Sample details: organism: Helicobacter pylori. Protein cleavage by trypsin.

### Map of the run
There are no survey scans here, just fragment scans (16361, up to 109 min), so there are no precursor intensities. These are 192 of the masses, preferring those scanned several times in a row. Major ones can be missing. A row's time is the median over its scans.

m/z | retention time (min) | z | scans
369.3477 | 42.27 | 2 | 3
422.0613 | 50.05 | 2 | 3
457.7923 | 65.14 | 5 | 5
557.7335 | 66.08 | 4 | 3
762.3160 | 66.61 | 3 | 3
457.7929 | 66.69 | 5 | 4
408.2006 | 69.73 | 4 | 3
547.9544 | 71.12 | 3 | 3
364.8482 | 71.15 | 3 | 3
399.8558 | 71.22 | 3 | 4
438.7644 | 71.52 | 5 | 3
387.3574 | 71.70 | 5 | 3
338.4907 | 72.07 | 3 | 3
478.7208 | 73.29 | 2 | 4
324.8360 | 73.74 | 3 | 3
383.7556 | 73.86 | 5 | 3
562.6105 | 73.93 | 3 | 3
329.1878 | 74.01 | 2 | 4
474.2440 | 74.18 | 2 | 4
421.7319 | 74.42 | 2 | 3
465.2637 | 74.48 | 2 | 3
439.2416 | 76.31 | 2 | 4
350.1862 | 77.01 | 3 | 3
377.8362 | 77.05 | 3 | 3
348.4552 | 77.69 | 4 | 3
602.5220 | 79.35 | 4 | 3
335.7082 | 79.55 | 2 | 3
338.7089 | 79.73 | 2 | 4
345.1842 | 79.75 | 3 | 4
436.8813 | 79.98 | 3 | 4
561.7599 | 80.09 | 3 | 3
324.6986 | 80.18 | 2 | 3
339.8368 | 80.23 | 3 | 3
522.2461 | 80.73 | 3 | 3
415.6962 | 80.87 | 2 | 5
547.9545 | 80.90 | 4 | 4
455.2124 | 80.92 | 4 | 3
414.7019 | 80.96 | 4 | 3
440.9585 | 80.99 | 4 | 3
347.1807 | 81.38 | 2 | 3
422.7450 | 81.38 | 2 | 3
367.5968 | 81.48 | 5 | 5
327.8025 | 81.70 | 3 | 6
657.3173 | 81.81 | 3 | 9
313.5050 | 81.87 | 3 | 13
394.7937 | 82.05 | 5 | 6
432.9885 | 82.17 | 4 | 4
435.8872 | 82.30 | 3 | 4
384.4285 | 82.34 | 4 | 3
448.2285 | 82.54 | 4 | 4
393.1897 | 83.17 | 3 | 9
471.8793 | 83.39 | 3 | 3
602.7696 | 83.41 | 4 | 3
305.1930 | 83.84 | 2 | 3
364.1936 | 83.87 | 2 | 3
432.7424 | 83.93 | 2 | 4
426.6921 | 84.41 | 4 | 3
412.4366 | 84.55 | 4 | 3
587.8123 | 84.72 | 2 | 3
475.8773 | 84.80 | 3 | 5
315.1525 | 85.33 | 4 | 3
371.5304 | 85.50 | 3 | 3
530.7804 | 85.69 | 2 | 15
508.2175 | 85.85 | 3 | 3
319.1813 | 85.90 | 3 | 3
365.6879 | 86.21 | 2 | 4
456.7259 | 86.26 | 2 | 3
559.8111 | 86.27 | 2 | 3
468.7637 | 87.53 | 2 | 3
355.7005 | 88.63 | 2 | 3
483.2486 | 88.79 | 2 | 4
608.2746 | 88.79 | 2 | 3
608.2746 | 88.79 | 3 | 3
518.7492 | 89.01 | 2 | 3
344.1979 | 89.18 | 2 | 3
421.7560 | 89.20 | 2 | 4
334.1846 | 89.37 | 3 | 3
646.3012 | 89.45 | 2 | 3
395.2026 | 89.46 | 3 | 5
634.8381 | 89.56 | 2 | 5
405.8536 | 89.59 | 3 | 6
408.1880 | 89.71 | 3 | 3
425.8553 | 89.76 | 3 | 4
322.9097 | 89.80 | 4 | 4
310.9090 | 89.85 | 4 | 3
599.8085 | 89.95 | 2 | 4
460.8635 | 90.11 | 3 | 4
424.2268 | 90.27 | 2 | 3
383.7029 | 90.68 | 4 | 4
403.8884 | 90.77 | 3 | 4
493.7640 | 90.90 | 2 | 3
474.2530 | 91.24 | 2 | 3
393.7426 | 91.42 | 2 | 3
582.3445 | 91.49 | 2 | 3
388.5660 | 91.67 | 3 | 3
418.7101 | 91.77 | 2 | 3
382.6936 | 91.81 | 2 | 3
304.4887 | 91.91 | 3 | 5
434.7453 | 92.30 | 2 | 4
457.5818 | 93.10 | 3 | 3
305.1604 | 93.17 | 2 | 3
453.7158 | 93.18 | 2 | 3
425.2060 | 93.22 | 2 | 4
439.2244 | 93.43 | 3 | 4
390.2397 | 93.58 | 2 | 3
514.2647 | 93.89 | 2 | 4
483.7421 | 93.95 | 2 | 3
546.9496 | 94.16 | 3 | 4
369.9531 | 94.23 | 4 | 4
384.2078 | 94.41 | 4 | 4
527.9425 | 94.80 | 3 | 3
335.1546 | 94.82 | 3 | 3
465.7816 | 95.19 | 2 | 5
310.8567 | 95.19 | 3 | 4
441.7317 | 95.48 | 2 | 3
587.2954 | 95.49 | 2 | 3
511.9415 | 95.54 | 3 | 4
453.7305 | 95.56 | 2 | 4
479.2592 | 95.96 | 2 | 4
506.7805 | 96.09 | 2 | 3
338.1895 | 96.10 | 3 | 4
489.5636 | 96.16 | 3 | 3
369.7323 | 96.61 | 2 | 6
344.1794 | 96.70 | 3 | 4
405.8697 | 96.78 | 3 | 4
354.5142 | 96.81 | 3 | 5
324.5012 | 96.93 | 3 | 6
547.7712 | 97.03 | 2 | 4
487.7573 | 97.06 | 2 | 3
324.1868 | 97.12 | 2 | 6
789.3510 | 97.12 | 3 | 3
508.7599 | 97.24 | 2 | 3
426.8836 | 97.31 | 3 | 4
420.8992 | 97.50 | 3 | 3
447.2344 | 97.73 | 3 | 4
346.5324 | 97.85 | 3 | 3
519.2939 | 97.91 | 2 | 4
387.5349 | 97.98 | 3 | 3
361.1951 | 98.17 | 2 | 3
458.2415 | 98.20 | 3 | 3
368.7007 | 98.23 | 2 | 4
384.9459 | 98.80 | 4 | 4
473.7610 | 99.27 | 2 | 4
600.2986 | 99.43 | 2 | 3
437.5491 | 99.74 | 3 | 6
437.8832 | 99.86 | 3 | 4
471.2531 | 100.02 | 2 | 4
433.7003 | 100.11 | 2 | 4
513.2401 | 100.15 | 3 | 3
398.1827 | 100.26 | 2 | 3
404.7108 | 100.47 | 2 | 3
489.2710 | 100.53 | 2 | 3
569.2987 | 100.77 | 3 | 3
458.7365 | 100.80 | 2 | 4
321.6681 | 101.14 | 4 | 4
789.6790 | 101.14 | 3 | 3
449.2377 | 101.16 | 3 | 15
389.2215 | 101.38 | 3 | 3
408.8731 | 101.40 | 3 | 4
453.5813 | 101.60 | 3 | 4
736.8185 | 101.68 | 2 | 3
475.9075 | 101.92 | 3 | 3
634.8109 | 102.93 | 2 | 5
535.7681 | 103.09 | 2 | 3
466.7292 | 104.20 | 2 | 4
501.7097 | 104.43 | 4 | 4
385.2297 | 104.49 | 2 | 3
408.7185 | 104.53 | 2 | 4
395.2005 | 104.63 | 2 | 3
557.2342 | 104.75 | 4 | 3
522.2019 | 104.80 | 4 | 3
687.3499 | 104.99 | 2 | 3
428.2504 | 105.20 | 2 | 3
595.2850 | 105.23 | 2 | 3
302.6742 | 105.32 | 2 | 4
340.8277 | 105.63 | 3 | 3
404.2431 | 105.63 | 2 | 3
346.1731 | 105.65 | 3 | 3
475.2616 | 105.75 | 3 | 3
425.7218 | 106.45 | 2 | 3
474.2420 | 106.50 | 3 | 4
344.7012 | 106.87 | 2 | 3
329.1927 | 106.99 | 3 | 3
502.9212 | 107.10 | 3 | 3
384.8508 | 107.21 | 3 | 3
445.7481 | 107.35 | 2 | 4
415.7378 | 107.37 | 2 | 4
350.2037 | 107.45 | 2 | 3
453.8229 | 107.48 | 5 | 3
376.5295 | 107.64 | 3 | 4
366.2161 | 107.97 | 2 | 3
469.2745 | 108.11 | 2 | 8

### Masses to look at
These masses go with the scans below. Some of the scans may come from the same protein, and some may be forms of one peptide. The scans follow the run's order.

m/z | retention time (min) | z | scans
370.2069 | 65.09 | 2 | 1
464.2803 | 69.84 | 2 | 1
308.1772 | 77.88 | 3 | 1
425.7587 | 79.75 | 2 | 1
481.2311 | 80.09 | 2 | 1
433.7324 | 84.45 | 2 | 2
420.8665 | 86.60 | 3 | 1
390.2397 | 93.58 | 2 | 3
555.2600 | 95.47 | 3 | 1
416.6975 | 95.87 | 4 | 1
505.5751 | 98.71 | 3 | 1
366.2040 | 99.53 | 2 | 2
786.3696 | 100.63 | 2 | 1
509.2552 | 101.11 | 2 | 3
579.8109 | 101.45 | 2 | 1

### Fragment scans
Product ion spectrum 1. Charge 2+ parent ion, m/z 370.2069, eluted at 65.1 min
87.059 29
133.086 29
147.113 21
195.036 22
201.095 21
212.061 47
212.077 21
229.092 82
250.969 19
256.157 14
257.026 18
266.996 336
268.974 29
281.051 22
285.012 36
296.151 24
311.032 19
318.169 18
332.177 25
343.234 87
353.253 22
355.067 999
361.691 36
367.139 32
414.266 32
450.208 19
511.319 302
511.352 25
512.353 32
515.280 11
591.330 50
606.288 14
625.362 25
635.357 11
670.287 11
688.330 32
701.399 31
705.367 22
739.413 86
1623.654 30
Assigned peaks:
y1 147.11
a2 201.10
b2 229.09
y3 343.23
precursor-NH3²⁺ 361.69
y4 414.27
y5 511.32
y6 625.36
Peptide: NNPAPVK
Posterior probability: 0.99
Alternative assignments: nothing close
From: Cell division protein FtsZ (ftsZ, A0A1Q2RL55)

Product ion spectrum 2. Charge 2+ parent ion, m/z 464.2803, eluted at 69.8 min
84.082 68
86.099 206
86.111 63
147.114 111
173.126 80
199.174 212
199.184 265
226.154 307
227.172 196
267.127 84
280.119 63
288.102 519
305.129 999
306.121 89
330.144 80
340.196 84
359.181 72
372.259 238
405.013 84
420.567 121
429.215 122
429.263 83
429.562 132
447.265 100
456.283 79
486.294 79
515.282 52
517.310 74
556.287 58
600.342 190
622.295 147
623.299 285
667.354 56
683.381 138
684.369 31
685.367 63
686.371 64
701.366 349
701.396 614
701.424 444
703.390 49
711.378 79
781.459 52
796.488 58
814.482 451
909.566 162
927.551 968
Assigned peaks:
K-NH3 immonium 84.08
L/I immonium 86.10
y1 147.11
a2 199.18
b2 227.17
int NPK 340.20
y3 372.26
y4 486.29
y5 600.34
y6-H2O 683.38
y6-NH3 684.37
y6 701.40
b7 781.46
y7 814.48
Peptide: LLTNNPKK
Posterior probability: 0.95
Alternative assignments: nothing close
From: GTP cyclohydrolase-2 (ribA, O08315)

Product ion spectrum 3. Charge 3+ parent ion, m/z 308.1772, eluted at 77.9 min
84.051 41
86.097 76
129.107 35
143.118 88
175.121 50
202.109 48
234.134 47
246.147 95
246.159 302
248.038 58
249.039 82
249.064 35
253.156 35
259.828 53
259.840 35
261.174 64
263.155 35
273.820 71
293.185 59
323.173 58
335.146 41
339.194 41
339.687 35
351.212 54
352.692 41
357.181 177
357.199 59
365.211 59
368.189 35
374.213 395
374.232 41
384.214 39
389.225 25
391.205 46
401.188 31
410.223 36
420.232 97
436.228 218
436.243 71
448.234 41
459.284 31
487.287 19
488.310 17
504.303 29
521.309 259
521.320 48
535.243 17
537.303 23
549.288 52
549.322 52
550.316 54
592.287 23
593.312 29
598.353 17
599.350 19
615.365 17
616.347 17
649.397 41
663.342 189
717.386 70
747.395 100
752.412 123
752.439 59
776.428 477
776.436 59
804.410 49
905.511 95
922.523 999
Assigned peaks: no assignments
Peptide: not identified

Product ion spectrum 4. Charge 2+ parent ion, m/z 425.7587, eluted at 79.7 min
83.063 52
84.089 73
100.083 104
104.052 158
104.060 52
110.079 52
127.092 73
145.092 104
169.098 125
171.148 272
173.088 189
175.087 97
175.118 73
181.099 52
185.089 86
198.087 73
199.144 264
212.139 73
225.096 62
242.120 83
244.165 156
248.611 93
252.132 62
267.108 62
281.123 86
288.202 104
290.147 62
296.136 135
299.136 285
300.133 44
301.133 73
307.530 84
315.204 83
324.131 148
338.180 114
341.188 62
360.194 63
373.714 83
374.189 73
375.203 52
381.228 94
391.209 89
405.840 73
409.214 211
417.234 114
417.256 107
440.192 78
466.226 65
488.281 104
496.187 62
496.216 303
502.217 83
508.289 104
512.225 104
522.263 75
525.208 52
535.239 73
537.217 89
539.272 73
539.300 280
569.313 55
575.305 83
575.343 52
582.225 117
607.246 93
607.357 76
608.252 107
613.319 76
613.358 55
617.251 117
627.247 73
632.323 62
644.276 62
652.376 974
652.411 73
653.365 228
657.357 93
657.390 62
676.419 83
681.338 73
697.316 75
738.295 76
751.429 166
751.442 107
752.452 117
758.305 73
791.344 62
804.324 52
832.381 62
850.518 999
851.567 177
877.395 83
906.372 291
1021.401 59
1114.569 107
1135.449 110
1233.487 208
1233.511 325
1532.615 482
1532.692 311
Assigned peaks:
a2 171.15
b2 199.14
y2 244.17
y3 315.20
y5-NH3 522.26
y5 539.30
b6 607.36
y6 652.38
y7 751.44
precursor 850.52
Peptide: VVISHAPK
Posterior probability: 0.95
Alternative assignments: nothing close
From: N-acetylmuramoyl-L-alanine amidase (BIZ48_03975, A0A1Q9J9N2)

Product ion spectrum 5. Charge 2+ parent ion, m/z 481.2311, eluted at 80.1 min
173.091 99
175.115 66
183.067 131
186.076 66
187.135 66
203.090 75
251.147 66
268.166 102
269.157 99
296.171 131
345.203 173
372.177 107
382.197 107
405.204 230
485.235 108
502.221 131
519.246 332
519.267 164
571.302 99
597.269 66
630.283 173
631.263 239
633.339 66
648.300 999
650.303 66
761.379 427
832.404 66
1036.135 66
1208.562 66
Assigned peaks:
a2 173.09
y1 175.12
y6-H2O²⁺ 372.18
y3 405.20
y4-NH3 502.22
y4 519.25
y5-H2O 630.28
y5-NH3 631.26
y5 648.30
y6 761.38
y7 832.40
Peptide: EAIENTER
Posterior probability: 0.95
Alternative assignments: nothing close
From: Valine--tRNA ligase (valS, P56000)

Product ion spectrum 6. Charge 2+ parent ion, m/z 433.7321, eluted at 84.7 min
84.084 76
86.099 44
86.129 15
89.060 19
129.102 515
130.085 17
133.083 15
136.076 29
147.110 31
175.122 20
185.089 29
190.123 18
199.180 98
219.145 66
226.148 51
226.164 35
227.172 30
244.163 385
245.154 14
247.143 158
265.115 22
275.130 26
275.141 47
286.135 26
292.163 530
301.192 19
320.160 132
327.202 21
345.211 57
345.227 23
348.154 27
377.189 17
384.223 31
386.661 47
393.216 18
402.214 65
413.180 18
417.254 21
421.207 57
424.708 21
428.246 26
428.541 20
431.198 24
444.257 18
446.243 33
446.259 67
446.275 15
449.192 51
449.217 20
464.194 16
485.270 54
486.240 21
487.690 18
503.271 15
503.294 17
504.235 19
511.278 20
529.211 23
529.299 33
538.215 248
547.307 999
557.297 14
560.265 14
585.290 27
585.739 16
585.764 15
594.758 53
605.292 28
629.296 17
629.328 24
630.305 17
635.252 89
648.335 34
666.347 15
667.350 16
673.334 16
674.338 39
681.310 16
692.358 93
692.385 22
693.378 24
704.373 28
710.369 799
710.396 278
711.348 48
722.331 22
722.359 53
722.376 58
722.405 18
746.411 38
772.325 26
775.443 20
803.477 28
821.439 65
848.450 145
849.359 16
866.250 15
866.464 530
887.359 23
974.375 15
Assigned peaks:
a1 129.10
y1-NH3 130.09
Y immonium 136.08
y2 244.16
int YT 265.12
a2 292.16
b2 320.16
y3-H2O 327.20
y3 345.21
a3 393.22
b3 421.21
y4-H2O 428.25
y4 446.26
y5-H2O 529.30
y5 547.31
b5-H2O 605.29
y6-H2O 692.36
y6 710.37
precursor 866.46
Peptide: [Carbamidomethyl]-VYTTTPK
Posterior probability: 0.85
Alternative assignments: nothing close
From: Small ribosomal subunit protein uS12 (rpsL, P0A0X4)

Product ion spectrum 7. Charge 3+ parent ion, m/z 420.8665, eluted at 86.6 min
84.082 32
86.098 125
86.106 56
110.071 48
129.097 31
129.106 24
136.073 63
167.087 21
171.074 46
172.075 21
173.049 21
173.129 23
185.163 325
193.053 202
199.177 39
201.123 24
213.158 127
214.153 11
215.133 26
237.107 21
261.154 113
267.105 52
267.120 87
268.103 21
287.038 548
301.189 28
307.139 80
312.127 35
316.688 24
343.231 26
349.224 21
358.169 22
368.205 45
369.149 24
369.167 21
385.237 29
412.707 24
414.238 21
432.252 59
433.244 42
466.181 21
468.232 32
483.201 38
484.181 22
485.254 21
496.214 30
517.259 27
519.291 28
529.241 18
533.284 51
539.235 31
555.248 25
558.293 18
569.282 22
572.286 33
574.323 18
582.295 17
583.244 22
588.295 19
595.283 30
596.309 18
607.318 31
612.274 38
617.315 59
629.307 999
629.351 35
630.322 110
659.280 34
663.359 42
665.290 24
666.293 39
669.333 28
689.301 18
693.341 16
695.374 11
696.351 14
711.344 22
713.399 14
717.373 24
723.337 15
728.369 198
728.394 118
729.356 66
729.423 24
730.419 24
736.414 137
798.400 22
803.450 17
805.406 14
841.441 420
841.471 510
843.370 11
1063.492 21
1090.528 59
Assigned peaks: no assignments
Peptide: unidentified

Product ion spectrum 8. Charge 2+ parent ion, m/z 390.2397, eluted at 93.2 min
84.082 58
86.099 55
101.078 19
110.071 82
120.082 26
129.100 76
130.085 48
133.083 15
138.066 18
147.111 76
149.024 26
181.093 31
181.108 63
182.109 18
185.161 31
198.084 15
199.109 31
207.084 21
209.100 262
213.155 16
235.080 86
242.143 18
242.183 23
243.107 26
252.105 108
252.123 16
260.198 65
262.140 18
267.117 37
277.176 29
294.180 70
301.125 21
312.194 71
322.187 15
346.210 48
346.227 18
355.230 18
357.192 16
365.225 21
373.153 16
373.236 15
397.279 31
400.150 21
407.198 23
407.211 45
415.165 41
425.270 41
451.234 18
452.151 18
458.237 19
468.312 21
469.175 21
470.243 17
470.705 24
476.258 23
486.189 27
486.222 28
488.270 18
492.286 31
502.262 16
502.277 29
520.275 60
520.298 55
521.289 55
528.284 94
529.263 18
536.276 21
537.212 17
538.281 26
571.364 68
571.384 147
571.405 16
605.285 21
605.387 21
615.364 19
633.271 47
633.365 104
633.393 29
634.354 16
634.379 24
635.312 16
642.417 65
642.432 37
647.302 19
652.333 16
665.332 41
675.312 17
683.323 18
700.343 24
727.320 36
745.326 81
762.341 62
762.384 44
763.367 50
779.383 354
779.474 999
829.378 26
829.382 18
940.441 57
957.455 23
Assigned peaks:
L/I immonium 86.10
H immonium 110.07
y1-H2O 129.10
y1-NH3 130.09
y1 147.11
a2 181.11
b2 209.10
y2-H2O 242.18
y2 260.20
b4 407.20
int PTIL 425.27
a5 492.29
b5-H2O 502.28
b5 520.28
y5 571.38
b6-H2O 615.36
b6 633.37
y6 642.42
precursor 779.47
Peptide: HAPTILK
Posterior probability: 0.95
Alternative assignments: nothing close
From: mannose-1-phosphate guanylyltransferase (DD751_00605, A0A496H9X4)

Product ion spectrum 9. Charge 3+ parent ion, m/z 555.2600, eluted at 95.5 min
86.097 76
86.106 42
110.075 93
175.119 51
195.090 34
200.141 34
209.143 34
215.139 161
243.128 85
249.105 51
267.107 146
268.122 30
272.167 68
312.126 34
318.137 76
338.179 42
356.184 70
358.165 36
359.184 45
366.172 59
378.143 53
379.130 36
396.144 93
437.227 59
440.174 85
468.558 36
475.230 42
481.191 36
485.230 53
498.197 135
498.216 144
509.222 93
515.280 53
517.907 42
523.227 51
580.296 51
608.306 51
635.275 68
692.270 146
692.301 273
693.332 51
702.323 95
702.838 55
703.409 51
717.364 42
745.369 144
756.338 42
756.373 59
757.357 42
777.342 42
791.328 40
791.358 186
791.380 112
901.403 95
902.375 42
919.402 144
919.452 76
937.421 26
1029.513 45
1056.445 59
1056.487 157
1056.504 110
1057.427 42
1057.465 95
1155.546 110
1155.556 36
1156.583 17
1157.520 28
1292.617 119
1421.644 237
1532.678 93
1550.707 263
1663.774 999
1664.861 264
Assigned peaks:
L/I immonium 86.10
y1 175.12
a2 215.14
y4²⁺ 318.14
y2 338.18
y3-NH3 481.19
y3 498.22
b5 608.31
y4 635.28
y5 692.30
y11-H2O²⁺ 702.32
b6 745.37
y6 791.36
b9 1029.51
y8 1056.49
y9 1155.55
y10 1292.62
y11 1421.64
y12-H2O 1532.68
y12 1550.71
precursor 1663.77
Peptide: IEEHVHQVGHC[Carbamidomethyl]YR
Posterior probability: 0.99
Alternative assignments: nothing close
From: a variant or close relative of Valine--tRNA ligase (valS, P56000)

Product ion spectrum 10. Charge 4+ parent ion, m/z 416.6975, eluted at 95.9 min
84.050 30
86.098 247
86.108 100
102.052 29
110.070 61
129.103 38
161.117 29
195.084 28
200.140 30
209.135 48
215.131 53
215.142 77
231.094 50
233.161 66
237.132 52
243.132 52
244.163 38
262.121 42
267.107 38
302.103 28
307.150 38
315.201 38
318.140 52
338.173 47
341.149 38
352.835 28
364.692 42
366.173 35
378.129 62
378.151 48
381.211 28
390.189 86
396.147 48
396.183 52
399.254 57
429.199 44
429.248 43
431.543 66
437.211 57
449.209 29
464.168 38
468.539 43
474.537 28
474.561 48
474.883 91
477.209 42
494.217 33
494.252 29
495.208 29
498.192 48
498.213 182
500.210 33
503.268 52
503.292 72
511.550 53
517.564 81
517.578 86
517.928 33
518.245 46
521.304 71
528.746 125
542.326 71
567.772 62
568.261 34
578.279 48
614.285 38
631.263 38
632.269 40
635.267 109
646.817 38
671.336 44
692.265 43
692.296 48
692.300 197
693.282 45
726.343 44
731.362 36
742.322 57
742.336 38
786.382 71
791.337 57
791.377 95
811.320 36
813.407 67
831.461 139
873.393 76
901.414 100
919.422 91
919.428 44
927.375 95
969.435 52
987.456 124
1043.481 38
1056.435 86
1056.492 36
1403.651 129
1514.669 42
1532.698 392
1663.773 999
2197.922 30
The same neutral mass as scan 9, at another charge and at about the same time. Shared peaks include scan 9's y3, y4, y4²⁺, y5 and y8.
Assigned peaks:
L/I immonium 86.10
H immonium 110.07
a2 215.14
b2 243.13
y7³⁺ 307.15
y4²⁺ 318.14
y8³⁺ 352.84
y6²⁺ 396.18
y10³⁺ 431.54
b7²⁺ 437.21
y11³⁺ 474.56
y3 498.21
y12³⁺ 517.56
y8²⁺ 528.75
y9²⁺ 578.28
y4 635.27
y10²⁺ 646.82
y5 692.30
y6 791.38
y7 919.42
y8 1056.49
y11-H2O 1403.65
y12-H2O 1532.70
precursor 1663.77
Peptide: IEEHVHQVGHC[Carbamidomethyl]YR
Posterior probability: 0.99
Alternative assignments: nothing close
From: a variant or close relative of Valine--tRNA ligase (valS, P56000)

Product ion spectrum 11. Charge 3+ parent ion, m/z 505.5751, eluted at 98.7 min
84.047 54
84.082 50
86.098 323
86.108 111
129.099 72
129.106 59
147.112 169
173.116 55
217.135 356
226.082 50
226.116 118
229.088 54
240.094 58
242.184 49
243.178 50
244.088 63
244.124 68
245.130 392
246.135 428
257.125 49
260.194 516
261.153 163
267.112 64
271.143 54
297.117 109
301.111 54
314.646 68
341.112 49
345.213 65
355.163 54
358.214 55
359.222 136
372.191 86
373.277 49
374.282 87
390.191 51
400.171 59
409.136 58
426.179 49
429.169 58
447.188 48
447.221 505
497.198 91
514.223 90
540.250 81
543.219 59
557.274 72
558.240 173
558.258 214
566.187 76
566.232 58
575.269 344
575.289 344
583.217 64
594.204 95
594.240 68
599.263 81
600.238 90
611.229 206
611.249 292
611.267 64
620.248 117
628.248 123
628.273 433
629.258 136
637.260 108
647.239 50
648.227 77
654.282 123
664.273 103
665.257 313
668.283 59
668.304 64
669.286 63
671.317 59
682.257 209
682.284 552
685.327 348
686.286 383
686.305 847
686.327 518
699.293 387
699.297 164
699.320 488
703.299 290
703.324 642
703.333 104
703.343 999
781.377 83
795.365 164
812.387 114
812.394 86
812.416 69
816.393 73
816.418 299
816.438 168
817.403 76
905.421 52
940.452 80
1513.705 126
Assigned peaks:
K-NH3 immonium 84.08
L/I immonium 86.10
y1 147.11
y2 261.15
b3 271.14
int GNE 301.11
y3-H2O 372.19
y3 390.19
int ENNA 429.17
y4 447.22
b5-NH3 497.20
b5 514.22
y5-H2O 557.27
y5-NH3 558.26
y5 575.27
b6-NH3 611.25
b6 628.27
y12-NH3²⁺ 671.32
b7-NH3 682.28
y6-H2O 685.33
y6-NH3 686.31
b7 699.30
y13-H2O²⁺ 699.32
y6 703.33
b8-NH3 795.37
b8 812.39
y7 816.42
b9 940.45
Peptide: VGNENNAIQQGENK
Posterior probability: 0.99
Alternative assignments: nothing close
From: Plasmid stabilization protein (HGK51_04210, A0ABD7CD56)

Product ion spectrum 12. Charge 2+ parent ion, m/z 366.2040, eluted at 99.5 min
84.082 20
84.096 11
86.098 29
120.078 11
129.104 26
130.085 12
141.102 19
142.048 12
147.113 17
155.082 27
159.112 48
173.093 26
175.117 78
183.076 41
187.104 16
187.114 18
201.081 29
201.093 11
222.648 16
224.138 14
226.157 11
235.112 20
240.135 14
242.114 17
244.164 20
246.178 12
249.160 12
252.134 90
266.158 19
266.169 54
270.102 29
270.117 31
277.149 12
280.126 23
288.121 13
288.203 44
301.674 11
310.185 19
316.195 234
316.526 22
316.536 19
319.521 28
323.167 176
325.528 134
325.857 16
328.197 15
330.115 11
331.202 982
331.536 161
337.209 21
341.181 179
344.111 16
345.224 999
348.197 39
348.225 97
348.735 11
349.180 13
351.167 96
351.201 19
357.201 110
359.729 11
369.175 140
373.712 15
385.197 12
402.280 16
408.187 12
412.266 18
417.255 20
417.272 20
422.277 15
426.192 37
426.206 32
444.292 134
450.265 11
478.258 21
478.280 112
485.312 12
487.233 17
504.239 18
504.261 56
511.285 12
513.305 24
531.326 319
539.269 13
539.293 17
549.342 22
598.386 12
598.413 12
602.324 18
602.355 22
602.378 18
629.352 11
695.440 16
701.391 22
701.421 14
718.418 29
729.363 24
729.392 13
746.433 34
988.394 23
Assigned peaks:
L/I immonium 86.10
a2 173.09
y1 175.12
b2-H2O 183.08
y4²⁺ 222.65
y5²⁺ 266.17
b3 288.12
y2 288.20
y3-NH3 328.20
y3 345.22
precursor-H2O²⁺ 357.20
b4-H2O 369.18
b5-H2O 426.19
y4 444.29
y5-H2O 513.31
y5 531.33
b6-H2O 539.29
y6 602.36
Peptide: EASVGLR
Posterior probability: 0.99
Alternative assignments: nothing close
From: Valine--tRNA ligase (valS, P56000)

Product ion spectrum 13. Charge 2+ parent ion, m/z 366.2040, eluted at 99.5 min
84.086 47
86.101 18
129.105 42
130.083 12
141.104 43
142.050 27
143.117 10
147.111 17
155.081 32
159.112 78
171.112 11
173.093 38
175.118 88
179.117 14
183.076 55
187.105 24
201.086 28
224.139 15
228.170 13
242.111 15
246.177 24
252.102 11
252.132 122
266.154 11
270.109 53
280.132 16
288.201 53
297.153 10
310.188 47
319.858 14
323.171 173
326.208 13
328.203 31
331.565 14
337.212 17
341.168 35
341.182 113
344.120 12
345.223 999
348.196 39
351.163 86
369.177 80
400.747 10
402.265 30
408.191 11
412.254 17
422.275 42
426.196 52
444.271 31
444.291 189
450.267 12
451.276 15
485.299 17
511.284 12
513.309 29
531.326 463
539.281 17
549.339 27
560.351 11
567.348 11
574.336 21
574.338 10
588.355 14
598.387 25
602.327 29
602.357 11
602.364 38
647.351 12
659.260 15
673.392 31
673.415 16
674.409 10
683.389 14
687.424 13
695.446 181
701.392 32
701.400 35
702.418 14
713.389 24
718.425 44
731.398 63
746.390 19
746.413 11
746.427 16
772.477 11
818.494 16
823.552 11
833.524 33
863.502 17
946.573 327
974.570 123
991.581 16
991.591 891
The same precursor as scan 12 and at about the same time. Shared peaks include that scan's y1, y2, y3, y4, y5 and y6.
Assigned peaks:
a2 173.09
y1 175.12
b2-H2O 183.08
b2 201.09
b3-H2O 270.11
y2 288.20
y3 345.22
b4-H2O 369.18
b5-H2O 426.20
y4 444.29
y5-H2O 513.31
y5 531.33
b6-H2O 539.28
y6 602.36
precursor 731.40
Peptide: EASVGLR
Posterior probability: 0.99
Alternative assignments: nothing close
From: Valine--tRNA ligase (valS, P56000)

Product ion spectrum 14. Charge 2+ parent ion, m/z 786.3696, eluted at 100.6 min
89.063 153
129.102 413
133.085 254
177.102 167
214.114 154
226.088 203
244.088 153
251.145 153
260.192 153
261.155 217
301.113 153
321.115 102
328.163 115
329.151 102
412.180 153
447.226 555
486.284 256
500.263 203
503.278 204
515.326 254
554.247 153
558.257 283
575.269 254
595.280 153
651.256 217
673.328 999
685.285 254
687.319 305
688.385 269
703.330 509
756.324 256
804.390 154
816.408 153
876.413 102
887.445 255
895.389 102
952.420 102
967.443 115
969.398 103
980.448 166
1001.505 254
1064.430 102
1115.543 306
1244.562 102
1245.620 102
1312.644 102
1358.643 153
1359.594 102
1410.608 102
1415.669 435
Against scan 11, the neutral mass is about 57.02 Da heavier. Shared peaks include that scan's y2, y4, y5, y6 and y7. Shifted by that mass: scan 11's b3 to 328.16, b6 to 685.29, b7 to 756.32.
Assigned peaks:
a1 129.10
y2 261.16
int GNE 301.11
b3 328.16
y4 447.23
y5-NH3 558.26
y5 575.27
b6 685.29
y6 703.33
b7 756.32
y7 816.41
y8 887.45
b9-NH3 980.45
y9 1001.51
y10 1115.54
y12 1358.64
y13 1415.67
Peptide: [Carbamidomethyl]-VGNENNAIQQGENK
Posterior probability: 0.85
Alternative assignments: nothing close
From: Plasmid stabilization protein (HGK51_04210, A0ABD7CD56)

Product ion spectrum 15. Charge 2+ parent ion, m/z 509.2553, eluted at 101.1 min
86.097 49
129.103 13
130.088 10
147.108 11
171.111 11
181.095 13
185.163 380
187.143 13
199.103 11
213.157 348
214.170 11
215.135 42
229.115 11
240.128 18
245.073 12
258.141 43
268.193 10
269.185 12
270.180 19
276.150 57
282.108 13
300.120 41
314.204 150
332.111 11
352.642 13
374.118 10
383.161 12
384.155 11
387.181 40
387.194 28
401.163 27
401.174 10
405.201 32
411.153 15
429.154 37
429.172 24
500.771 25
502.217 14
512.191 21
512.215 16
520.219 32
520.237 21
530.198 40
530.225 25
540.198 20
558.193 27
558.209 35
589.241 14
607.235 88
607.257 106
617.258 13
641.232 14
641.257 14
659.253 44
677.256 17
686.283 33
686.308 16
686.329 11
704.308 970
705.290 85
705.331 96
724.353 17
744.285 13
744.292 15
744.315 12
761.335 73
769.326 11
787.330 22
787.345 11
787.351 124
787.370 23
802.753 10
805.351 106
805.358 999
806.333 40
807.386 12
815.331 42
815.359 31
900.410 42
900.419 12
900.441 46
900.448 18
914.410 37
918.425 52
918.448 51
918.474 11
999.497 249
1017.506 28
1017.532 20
Assigned peaks:
L/I immonium 86.10
y1-H2O 129.10
y1-NH3 130.09
a2 185.16
b2 213.16
y2-H2O 258.14
int PSD-H2O 282.11
int PSD 300.12
b3 314.20
int SDE 332.11
int DEE 374.12
y3-H2O 387.18
y3 405.20
y4-H2O 502.22
y4 520.22
y5-H2O 589.24
y5 607.26
y6-H2O 686.31
y6 704.31
b7-H2O 724.35
y7-H2O 787.35
y7 805.36
y8-H2O 900.44
y8 918.45
precursor 1017.51
Peptide: VLTPSDEEK
Posterior probability: 0.99
Alternative assignments: nothing close
From: Uncharacterized protein (CV728_00380, A0A0B2EVQ1)

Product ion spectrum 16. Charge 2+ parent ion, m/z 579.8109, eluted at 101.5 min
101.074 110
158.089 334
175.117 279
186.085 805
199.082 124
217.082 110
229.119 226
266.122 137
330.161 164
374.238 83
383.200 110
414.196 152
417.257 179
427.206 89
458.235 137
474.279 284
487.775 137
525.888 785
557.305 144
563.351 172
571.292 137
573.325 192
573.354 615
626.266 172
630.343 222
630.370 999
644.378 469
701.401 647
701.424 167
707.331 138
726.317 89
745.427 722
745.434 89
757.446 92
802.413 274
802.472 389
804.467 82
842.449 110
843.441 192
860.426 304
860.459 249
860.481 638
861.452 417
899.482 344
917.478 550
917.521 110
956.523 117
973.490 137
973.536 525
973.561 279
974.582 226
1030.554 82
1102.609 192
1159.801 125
Assigned peaks:
a2 158.09
y1 175.12
b2 186.09
b4 414.20
y3 417.26
precursor-NH3²⁺ 571.29
y5 573.35
y6 644.38
y7 745.43
y8-H2O 842.45
y8-NH3 843.44
y8 860.46
y9-NH3 956.52
y9 973.54
Peptide: [Carbamidomethyl]-GALDTAGVNKR
Posterior probability: 0.75
Alternative assignments: nothing close
From: Small ribosomal subunit protein uS12 (rpsL, P0A0X4), if the peptide is right

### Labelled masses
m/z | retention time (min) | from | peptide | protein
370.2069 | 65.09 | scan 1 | NNPAPVK | ftsZ
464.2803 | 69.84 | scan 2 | LLTNNPKK | ribA
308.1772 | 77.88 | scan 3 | no label | -
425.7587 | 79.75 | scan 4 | VVISHAPK | N-acetylmuramoyl-L-alanine amidase (A0A1Q9J9N2)
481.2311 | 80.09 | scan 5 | EAIENTER | valS
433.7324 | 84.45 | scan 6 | [Carbamidomethyl]-VYTTTPK | rpsL
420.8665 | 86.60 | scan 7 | no label | -
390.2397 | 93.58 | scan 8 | HAPTILK | mannose-1-phosphate guanylyltransferase (A0A496H9X4)
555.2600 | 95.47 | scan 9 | IEEHVHQVGHC[Carbamidomethyl]YR | a variant or close relative of valS
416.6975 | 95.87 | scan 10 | IEEHVHQVGHC[Carbamidomethyl]YR | a variant or close relative of valS
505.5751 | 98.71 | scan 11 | VGNENNAIQQGENK | Plasmid stabilization protein (A0ABD7CD56)
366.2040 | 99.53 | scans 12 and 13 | EASVGLR | valS
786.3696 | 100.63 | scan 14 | [Carbamidomethyl]-VGNENNAIQQGENK | Plasmid stabilization protein (A0ABD7CD56)
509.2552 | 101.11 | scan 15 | VLTPSDEEK | Uncharacterized protein (A0A0B2EVQ1)
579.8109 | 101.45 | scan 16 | [Carbamidomethyl]-GALDTAGVNKR (uncertain) | rpsL, if the peptide is right

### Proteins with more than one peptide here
- Scans 5, 9, 10, 12 and 13: 3 peptides of Valine--tRNA ligase (valS, P56000) or of its close relatives.